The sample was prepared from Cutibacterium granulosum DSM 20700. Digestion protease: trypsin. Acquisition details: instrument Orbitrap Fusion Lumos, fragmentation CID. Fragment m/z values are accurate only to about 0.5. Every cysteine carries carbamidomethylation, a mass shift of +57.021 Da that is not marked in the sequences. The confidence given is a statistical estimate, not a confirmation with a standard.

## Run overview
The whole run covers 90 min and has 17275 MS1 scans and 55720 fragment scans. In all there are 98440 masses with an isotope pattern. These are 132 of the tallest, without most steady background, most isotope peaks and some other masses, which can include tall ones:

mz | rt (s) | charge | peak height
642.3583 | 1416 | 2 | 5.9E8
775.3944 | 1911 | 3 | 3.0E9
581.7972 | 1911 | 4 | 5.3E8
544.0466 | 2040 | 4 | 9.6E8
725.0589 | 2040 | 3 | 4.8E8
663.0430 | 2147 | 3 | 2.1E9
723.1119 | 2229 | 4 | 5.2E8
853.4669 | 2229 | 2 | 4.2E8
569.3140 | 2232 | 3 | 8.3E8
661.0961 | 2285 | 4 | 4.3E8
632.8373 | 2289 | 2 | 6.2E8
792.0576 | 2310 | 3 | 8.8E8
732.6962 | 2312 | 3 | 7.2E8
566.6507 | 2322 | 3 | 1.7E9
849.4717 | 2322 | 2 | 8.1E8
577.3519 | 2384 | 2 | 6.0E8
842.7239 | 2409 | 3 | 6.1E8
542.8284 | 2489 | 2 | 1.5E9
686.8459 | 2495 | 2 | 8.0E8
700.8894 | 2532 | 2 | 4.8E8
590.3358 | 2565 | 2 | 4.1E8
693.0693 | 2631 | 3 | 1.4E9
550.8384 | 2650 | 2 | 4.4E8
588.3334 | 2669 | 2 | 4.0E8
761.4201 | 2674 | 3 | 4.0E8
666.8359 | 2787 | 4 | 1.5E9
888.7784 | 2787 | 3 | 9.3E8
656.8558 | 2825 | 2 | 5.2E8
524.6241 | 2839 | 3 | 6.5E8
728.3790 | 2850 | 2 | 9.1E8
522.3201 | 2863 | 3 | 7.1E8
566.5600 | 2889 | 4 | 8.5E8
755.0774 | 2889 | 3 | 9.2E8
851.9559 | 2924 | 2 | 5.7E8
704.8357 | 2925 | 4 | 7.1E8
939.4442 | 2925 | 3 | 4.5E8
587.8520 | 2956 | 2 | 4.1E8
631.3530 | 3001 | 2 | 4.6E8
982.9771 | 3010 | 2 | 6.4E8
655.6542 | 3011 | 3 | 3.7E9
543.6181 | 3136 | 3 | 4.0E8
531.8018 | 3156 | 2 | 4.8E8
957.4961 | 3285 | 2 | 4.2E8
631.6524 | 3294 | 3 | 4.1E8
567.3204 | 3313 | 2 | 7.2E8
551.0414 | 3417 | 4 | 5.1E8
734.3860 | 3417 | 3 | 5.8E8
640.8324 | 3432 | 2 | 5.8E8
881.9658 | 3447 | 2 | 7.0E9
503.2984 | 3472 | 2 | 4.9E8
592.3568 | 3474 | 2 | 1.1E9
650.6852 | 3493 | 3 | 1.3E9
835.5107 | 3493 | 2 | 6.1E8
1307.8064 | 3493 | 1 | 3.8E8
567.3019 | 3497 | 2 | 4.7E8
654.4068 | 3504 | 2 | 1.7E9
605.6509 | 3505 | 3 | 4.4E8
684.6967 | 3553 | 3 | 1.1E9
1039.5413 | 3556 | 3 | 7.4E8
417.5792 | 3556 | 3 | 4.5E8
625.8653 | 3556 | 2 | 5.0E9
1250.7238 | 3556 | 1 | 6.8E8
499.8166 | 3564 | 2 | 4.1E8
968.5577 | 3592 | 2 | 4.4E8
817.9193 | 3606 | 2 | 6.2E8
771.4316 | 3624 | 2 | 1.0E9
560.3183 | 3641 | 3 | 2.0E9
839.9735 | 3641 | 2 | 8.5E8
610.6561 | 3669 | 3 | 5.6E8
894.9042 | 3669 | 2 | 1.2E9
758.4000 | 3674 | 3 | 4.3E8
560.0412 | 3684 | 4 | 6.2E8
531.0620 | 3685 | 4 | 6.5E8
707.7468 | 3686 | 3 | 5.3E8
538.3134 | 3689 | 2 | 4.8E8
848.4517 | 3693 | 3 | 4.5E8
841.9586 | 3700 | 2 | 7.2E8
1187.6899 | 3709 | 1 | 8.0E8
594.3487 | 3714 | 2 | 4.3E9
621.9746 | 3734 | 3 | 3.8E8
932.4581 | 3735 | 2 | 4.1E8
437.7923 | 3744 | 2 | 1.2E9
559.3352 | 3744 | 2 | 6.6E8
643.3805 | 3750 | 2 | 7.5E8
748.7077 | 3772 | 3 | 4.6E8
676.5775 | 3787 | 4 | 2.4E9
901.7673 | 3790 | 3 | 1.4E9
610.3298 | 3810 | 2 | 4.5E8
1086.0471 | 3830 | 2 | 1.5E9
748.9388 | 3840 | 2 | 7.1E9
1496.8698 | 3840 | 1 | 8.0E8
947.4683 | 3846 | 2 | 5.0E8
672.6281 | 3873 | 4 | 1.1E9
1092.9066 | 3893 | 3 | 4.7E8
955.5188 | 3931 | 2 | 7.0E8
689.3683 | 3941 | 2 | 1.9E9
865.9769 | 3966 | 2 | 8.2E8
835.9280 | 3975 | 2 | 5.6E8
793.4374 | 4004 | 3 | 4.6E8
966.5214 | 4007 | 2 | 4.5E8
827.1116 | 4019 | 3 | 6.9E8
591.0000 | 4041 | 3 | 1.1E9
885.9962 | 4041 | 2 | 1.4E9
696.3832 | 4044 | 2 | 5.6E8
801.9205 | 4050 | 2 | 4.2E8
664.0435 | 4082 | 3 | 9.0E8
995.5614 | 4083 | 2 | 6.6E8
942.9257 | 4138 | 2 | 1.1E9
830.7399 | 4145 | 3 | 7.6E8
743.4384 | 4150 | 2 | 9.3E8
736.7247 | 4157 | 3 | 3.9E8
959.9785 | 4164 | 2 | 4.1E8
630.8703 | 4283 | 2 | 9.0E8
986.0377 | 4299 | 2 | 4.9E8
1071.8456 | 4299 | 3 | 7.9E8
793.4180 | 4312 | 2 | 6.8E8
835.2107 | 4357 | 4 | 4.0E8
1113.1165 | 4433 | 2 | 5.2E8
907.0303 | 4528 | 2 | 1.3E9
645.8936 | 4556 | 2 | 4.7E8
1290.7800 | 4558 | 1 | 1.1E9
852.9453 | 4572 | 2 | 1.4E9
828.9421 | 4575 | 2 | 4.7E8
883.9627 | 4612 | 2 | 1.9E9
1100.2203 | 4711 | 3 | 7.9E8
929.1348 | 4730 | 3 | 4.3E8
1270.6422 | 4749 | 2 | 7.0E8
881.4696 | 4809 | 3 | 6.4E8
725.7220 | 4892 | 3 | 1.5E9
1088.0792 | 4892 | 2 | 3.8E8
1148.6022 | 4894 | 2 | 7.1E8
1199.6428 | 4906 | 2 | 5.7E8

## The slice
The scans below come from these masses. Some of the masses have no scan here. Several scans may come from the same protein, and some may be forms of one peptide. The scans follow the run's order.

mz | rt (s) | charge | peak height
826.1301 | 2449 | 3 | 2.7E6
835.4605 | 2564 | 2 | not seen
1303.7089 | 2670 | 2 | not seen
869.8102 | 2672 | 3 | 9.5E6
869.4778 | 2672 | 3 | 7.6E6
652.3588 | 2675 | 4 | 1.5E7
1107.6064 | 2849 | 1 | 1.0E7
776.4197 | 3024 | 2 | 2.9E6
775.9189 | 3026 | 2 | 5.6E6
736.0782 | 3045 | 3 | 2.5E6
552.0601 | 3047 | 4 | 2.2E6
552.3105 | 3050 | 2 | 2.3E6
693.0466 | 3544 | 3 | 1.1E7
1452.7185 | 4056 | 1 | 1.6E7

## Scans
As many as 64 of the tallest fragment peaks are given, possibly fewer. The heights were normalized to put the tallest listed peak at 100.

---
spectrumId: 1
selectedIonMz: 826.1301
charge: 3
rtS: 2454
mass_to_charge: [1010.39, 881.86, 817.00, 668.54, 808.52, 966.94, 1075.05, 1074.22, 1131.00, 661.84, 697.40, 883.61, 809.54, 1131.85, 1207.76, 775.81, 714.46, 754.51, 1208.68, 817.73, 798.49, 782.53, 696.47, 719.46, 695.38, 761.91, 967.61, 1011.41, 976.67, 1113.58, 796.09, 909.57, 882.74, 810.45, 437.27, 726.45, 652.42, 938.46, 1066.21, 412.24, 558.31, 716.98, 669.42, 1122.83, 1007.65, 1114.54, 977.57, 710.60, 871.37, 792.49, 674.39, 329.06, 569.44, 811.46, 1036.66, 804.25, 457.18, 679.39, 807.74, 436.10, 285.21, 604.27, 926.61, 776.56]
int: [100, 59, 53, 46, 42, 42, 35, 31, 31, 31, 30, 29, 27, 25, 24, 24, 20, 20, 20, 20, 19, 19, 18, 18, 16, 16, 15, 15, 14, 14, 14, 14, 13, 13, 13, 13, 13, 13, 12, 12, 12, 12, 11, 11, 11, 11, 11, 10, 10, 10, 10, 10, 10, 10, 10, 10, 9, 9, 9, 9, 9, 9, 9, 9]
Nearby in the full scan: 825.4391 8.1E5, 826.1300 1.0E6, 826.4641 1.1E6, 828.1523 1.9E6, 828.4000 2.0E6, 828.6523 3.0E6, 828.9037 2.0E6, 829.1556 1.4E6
Marked peaks:
* 457.18 = b4
* 558.31 = y5
* 604.27 = y12(2+)
* 668.54 = y13(2+)
* 695.38 = y6
* 696.47 = b7-H2O
* 697.40 = b7-NH3
* 714.46 = b7
* 754.51 = y22(3+)
* 775.81 = y15(2+)
* 782.53 = y7
* 881.86 = y17(2+)
* 883.61 = y8
* 909.57 = b9-NH3
* 926.61 = b9
* 938.46 = y18(2+)
* 966.94 = y19(2+)
* 1007.65 = b10-H2O
* 1010.39 = y20(2+)
* 1074.22 = y21(2+)
* 1122.83 = b22(2+) or b11-H2O
* 1131.00 = y22(2+)
* 1207.76 = y12
* 1208.68 = y12 M+1
Assignment: NTLQSGILVVDKPAGVTSHQVVGR via the M+1 peak (confidence 0.99)

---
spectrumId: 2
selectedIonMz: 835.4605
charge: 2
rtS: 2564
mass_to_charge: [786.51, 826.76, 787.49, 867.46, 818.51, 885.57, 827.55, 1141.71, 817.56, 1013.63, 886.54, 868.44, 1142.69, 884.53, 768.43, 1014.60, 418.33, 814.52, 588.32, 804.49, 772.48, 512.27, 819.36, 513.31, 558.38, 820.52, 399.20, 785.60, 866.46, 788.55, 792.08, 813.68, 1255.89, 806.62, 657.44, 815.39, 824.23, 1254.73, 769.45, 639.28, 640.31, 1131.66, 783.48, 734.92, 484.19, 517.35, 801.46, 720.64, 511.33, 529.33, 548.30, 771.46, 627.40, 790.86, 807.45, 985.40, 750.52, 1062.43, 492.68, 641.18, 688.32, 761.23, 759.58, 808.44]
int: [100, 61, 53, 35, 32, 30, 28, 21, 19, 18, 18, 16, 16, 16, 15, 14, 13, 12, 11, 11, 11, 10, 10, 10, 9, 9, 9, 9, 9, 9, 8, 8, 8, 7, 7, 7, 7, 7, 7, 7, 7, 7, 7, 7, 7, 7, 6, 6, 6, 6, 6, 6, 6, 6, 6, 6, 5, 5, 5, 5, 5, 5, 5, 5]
Marked peaks:
* 399.20 = b4-NH3
* 418.33 = y4
* 511.33 = b5-H2O
* 512.27 = b5-NH3
* 517.35 = y5
* 529.33 = b5
* 588.32 = y6
* 639.28 = b6-H2O
* 640.31 = b6-NH3
* 657.44 = b6
* 768.43 = b7-NH3
* 771.46 = y15(2+)
* 786.51 = y8
* 787.49 = y8 M+1
* 826.76 = precursor-H2O(2+)
* 866.46 = b8-H2O
* 867.46 = b8-NH3
* 868.44 = b8-NH3 M+1
* 884.53 = b8
* 885.57 = y9
* 886.54 = y9 M+1
* 1013.63 = y10
* 1014.60 = y10 M+1
* 1141.71 = y11
* 1142.69 = y11 M+1
* 1254.73 = y12
Assignment: QTGEIQQVPTAVSAIK (confidence 0.99)

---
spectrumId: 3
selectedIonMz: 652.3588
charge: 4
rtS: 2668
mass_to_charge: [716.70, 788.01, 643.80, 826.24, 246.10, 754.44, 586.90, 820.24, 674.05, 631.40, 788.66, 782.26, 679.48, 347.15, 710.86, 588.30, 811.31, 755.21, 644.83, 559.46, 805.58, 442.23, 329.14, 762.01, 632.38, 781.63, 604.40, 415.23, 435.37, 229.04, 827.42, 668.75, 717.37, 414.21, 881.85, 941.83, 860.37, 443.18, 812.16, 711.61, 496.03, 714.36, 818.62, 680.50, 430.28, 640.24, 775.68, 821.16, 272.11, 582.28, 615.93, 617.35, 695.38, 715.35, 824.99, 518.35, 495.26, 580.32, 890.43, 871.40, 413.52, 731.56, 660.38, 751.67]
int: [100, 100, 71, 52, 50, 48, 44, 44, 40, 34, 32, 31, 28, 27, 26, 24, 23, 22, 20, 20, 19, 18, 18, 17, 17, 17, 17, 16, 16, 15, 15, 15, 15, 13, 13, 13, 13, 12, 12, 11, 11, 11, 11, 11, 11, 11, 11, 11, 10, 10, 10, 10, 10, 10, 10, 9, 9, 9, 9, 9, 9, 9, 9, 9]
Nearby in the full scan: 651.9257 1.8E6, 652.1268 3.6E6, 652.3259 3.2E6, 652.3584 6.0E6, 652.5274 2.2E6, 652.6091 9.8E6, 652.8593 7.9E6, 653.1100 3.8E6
Marked peaks:
* 229.04 = b2-NH3
* 246.10 = b2
* 329.14 = b3-H2O
* 347.15 = b3
* 430.28 = y4
* 442.23 = b4-H2O or y8(2+)
* 588.30 = b5
* 604.40 = y12(2+)
* 674.05 = y20(3+)
* 695.38 = y6
* 714.36 = b7-H2O
* 716.70 = y21(3+)
* 754.44 = y22(3+)
* 775.68 = y15(2+) or b15-H2O(2+)
* 782.26 = y7
* 788.01 = y23(3+)
* 824.99 = y16(2+)
* 826.24 = y24(3+)
* 881.85 = y17(2+)
Assignment: MNTLQSGILVVDKPAGVTSHQVVGR (confidence 0.99)

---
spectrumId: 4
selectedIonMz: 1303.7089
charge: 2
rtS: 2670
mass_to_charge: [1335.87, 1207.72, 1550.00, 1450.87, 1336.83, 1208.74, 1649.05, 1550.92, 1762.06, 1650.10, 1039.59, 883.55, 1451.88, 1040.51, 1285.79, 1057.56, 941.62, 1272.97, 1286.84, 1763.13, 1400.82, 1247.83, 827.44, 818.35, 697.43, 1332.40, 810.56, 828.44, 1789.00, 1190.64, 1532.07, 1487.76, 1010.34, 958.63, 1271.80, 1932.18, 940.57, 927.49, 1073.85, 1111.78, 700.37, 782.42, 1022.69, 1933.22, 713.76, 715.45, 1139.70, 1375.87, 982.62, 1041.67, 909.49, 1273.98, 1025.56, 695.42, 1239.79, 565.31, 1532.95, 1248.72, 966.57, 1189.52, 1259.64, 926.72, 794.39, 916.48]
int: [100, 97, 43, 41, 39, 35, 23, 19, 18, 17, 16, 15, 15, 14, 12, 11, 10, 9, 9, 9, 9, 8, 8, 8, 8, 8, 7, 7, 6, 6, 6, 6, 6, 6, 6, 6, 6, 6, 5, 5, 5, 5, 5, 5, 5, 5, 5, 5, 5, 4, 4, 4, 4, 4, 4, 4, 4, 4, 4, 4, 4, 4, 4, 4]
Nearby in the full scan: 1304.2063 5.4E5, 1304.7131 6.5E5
Marked peaks:
* 695.42 = y6
* 715.45 = b7-NH3
* 782.42 = y7
* 827.44 = b8-H2O
* 883.55 = y8
* 940.57 = b9-H2O
* 941.62 = b9-NH3
* 958.63 = b9
* 966.57 = y19(2+)
* 982.62 = y9
* 1010.34 = y20(2+)
* 1022.69 = y10-NH3
* 1039.59 = y10 or b10-H2O
* 1057.56 = b10
* 1139.70 = b11-NH3
* 1190.64 = y12-NH3
* 1207.72 = y12
* 1208.74 = y12 M+1
* 1271.80 = b12
* 1335.87 = y13
* 1336.83 = y13 M+1
* 1450.87 = y14
* 1451.88 = y14 M+1
* 1550.00 = y15
* 1649.05 = y16
* 1650.10 = y16 M+1
* 1762.06 = y17
* 1763.13 = y17 M+1
* 1932.18 = y19
* 1933.22 = y19 M+1
Assignment: MNTLQSGILVVDKPAGVTSHQVVGR (confidence 0.99)

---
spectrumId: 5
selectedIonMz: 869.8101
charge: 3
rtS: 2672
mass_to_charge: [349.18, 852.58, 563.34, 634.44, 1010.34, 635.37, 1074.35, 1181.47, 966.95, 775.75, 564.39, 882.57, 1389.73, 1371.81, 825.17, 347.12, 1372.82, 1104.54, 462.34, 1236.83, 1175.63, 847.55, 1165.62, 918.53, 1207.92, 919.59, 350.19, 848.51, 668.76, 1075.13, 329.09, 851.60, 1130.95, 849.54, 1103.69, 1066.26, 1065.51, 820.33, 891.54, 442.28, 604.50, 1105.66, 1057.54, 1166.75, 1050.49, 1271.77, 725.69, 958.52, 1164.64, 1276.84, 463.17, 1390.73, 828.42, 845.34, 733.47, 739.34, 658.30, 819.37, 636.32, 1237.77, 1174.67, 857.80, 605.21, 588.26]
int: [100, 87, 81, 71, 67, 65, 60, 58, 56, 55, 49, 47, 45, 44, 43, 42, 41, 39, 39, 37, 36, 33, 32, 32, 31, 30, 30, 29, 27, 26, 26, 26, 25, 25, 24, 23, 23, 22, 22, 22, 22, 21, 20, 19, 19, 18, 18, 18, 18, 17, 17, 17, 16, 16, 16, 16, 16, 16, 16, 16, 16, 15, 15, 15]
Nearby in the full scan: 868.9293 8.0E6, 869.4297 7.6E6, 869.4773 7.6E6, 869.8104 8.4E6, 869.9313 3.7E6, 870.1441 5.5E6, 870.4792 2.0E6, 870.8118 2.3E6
Marked peaks:
* 329.09 = b3-H2O
* 347.12 = b3
* 442.28 = b4-H2O or y8(2+)
* 588.26 = b5
* 604.50 = y12(2+)
* 658.30 = b6-NH3
* 668.76 = y13(2+)
* 725.69 = y14(2+)
* 775.75 = y15(2+)
* 825.17 = y16(2+)
* 828.42 = b8-NH3
* 845.34 = b8
* 958.52 = b9
* 966.95 = y19(2+)
* 1010.34 = y20(2+)
* 1057.54 = b10
* 1074.35 = y21(2+)
* 1130.95 = y22(2+)
* 1181.47 = y23(2+)
* 1271.77 = b12
Assignment: MNTLQSGILVVDKPAGVTSHQVVGR via the M+1 peak (confidence 0.99)

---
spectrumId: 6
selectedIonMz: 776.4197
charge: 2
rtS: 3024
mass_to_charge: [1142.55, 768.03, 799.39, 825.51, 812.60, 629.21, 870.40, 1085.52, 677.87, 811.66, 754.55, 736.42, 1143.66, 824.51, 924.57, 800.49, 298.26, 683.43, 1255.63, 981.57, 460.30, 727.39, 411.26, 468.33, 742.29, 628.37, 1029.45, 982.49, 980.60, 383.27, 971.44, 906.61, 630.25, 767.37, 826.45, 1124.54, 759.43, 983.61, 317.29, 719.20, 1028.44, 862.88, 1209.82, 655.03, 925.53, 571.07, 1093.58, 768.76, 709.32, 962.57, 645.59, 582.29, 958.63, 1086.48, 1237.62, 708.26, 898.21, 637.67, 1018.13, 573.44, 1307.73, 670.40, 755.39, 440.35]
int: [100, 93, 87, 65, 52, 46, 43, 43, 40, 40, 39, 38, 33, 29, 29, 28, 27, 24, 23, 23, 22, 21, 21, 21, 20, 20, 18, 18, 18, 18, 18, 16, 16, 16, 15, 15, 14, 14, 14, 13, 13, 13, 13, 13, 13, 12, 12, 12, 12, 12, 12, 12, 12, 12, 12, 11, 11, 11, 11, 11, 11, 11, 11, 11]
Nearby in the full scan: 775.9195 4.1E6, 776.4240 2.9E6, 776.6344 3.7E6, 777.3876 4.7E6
Marked peaks:
* 440.35 = b5-H2O
* 460.30 = y4
* 571.07 = b6
* 573.44 = y5
* 628.37 = b7
* 709.32 = b8-H2O
* 727.39 = b8
* 824.51 = y8
* 906.61 = y9-NH3
* 962.57 = y10-H2O
* 980.60 = y10
* 1093.58 = y11
Assignment: DVGADLGVGGHLTALR via the M+1 peak (confidence 0.85); none of these (confidence 0.15)

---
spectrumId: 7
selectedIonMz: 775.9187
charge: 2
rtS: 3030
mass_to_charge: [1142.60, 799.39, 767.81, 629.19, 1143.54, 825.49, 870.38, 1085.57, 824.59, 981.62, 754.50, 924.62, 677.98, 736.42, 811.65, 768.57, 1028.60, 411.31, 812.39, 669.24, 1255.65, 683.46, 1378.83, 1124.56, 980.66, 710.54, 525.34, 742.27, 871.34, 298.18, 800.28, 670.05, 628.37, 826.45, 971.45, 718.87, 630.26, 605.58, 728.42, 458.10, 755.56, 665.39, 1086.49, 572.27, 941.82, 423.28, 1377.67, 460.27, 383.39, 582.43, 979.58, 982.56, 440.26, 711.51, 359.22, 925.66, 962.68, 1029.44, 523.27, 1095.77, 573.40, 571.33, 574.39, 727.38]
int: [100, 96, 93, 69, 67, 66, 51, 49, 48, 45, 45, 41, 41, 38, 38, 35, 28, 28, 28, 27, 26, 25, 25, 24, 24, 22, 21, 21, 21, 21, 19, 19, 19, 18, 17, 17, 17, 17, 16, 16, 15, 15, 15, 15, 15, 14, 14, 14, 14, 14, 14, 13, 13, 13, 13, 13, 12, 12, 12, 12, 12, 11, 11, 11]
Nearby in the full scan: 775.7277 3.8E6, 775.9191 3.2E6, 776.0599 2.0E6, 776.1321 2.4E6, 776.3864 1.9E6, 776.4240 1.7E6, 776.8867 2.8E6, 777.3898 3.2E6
Marked peaks:
* 359.22 = y3
* 440.26 = b5-H2O
* 458.10 = b5
* 460.27 = y4
* 571.33 = b6
* 628.37 = b7
* 669.24 = y14(2+)
* 710.54 = y6
* 727.38 = b8
* 824.59 = y8
* 962.68 = y10-H2O
* 980.66 = y10
Assignment: DVGADLGVGGHLTALR (confidence 0.99)

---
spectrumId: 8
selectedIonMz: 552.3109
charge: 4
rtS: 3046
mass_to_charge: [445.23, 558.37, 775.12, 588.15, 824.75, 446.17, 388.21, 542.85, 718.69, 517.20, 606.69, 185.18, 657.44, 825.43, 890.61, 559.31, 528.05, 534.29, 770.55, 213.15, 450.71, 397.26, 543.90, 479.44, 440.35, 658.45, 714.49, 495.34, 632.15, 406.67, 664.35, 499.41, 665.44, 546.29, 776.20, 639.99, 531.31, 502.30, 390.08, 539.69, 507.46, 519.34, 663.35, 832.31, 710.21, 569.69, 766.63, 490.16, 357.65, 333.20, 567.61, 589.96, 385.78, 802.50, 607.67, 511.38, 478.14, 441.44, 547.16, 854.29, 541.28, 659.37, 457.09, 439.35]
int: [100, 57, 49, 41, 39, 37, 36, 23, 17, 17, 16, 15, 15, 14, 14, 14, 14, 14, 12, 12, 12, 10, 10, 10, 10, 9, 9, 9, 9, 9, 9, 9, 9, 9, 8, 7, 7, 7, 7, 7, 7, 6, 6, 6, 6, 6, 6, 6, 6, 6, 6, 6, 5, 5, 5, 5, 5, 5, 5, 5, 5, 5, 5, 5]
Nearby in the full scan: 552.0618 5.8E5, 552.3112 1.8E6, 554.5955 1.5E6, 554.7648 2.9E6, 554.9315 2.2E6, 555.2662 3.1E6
Marked peaks:
* 385.78 = y7(2+)
* 388.21 = y3
* 440.35 = b9(2+)
* 445.23 = y4
* 446.17 = y4 M+1
* 479.44 = b15(3+)
* 517.20 = b16(3+)
* 558.37 = y5
* 559.31 = y5 M+1
* 589.96 = b12(2+)
* 657.44 = y6
* 664.35 = y13(2+)
* 718.69 = b15(2+)
* 770.55 = y7
* 775.12 = b16(2+)
* 824.75 = b17(2+)
Assignment: KVGHAGTLDPMATGVLVIGVNR via the M+1 peak (confidence 0.90)

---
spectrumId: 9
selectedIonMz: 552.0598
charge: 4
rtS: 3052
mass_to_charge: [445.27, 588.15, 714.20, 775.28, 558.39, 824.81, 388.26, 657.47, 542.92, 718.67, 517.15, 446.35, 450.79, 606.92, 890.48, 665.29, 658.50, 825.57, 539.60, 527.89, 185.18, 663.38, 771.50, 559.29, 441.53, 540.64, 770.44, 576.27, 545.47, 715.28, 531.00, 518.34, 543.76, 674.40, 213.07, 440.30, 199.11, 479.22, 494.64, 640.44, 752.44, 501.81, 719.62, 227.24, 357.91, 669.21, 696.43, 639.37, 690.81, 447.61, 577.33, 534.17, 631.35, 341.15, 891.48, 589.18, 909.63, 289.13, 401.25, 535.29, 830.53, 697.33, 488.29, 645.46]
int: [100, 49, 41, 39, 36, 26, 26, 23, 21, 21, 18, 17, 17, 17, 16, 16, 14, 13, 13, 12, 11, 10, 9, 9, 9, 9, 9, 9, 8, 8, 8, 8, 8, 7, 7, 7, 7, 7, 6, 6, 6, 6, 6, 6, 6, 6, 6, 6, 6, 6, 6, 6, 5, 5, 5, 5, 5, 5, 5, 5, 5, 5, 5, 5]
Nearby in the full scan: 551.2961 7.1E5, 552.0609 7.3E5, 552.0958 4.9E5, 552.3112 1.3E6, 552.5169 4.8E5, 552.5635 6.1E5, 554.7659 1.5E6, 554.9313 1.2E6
Marked peaks:
* 289.13 = y2
* 388.26 = y3
* 445.27 = y4
* 446.35 = y4 M+1
* 517.15 = b16(3+)
* 545.47 = b11-H2O(2+)
* 558.39 = y5
* 559.29 = y5 M+1
* 588.15 = b18(3+)
* 657.47 = y6
* 718.67 = b15(2+)
* 770.44 = y7
* 775.28 = b16(2+)
* 824.81 = b17(2+)
Assignment: KVGHAGTLDPMATGVLVIGVNR (confidence 0.90)

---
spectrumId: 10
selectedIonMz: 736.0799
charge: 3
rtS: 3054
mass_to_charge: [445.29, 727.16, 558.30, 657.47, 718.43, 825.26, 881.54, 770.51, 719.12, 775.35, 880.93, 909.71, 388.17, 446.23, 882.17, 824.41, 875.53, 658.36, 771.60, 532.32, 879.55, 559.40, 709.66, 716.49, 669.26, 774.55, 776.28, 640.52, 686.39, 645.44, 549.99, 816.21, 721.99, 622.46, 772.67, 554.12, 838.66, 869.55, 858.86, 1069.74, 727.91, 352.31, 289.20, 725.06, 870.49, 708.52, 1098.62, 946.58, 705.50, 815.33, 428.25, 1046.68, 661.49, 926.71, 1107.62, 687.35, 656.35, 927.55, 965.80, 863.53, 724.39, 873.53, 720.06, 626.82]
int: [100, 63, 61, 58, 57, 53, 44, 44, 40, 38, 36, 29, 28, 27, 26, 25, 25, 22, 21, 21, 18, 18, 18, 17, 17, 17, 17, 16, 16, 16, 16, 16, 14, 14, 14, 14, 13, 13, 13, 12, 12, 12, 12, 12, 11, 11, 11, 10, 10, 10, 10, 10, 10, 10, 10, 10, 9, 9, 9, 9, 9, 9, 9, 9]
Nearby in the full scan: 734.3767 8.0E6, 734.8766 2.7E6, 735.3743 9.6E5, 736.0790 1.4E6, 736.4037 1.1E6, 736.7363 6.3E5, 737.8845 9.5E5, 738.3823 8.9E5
Marked peaks:
* 289.20 = y2
* 388.17 = y3
* 428.25 = y4-NH3
* 445.29 = y4
* 446.23 = y4 M+1
* 532.32 = b6-H2O
* 549.99 = y11(2+)
* 558.30 = y5
* 559.40 = y5 M+1
* 640.52 = b13(2+)
* 657.47 = y6
* 658.36 = y6 M+1
* 669.26 = b14(2+)
* 718.43 = b15(2+)
* 770.51 = y7
* 771.60 = y7 M+1
* 775.35 = b16(2+)
* 824.41 = b17(2+)
* 869.55 = y8
* 879.55 = b9
* 880.93 = b18(2+)
* 909.71 = b19(2+)
* 926.71 = y9
* 1098.62 = y11
* 1107.62 = b11
Assignment: KVGHAGTLDPMATGVLVIGVNR via the M+1 peak (confidence 0.99)

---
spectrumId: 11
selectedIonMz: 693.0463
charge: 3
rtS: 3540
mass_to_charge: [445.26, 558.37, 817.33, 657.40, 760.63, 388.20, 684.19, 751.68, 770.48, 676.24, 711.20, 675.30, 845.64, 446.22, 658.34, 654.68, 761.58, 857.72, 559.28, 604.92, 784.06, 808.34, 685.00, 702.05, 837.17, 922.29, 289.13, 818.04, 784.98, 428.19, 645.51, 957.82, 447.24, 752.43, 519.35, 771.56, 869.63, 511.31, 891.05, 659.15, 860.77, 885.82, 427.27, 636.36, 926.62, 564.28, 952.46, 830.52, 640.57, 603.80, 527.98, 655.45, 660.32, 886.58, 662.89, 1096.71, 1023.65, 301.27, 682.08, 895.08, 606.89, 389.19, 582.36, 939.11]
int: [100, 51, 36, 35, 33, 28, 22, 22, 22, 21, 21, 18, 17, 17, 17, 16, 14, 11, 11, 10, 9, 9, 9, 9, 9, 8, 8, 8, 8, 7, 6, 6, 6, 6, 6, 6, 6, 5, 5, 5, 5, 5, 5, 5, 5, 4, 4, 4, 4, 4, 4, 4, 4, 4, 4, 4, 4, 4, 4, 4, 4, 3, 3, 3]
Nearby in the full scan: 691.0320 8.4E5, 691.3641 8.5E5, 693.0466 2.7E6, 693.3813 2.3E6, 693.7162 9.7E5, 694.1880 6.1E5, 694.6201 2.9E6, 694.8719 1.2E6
Against scan 9, this peptide measures about 128.09 Da lighter. The peaks in common include scan 9's y2, y3, y4, y5, y6 and y7. Moved by the same mass, divided by the ion's charge: that scan's b16(2+) to 711.20 (b15(2+) here), b17(2+) to 760.63 (b16(2+) here).
Marked peaks:
* 289.13 = y2
* 388.20 = y3
* 389.19 = y3 M+1
* 427.27 = y4-H2O
* 428.19 = y4-NH3
* 445.26 = y4
* 446.22 = y4 M+1
* 558.37 = y5
* 559.28 = y5 M+1
* 604.92 = b13(2+)
* 636.36 = b7
* 657.40 = y6
* 658.34 = y6 M+1
* 702.05 = b15-H2O(2+)
* 711.20 = b15(2+)
* 751.68 = b16-H2O(2+)
* 760.63 = b16(2+)
* 770.48 = y7
* 771.56 = y7 M+1
* 817.33 = b17(2+)
* 845.64 = b18(2+)
* 869.63 = y8
* 895.08 = b19(2+)
* 926.62 = y9
Assignment: VGHAGTLDPMATGVLVIGVNR (confidence 0.99)

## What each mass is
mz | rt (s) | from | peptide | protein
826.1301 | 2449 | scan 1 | NTLQSGILVVDKPAGVTSHQVVGR via the M+1 peak | truB
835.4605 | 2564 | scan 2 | QTGEIQQVPTAVSAIK | truB
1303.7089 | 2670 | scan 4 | MNTLQSGILVVDKPAGVTSHQVVGR | truB
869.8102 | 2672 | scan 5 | MNTLQSGILVVDKPAGVTSHQVVGR via the M+1 peak | truB
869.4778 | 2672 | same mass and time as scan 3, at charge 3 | MNTLQSGILVVDKPAGVTSHQVVGR | truB
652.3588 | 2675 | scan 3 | MNTLQSGILVVDKPAGVTSHQVVGR | truB
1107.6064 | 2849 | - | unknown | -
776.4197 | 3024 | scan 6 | DVGADLGVGGHLTALR via the M+1 peak | truB
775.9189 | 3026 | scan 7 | DVGADLGVGGHLTALR | truB
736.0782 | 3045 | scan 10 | KVGHAGTLDPMATGVLVIGVNR via the M+1 peak | truB
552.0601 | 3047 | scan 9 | KVGHAGTLDPMATGVLVIGVNR | truB
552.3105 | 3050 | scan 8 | KVGHAGTLDPMATGVLVIGVNR via the M+1 peak | truB
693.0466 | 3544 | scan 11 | VGHAGTLDPMATGVLVIGVNR | truB
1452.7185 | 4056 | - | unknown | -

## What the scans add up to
- Scans 1, 2, 3, 4, 5, 6, 7, 8, 9, 10 and 11: 6 peptides of tRNA pseudouridine synthase B (truB, U1GB22). These scans cover residues 1-25, 34-55, 110-125 and 185-200 of its 295 residues.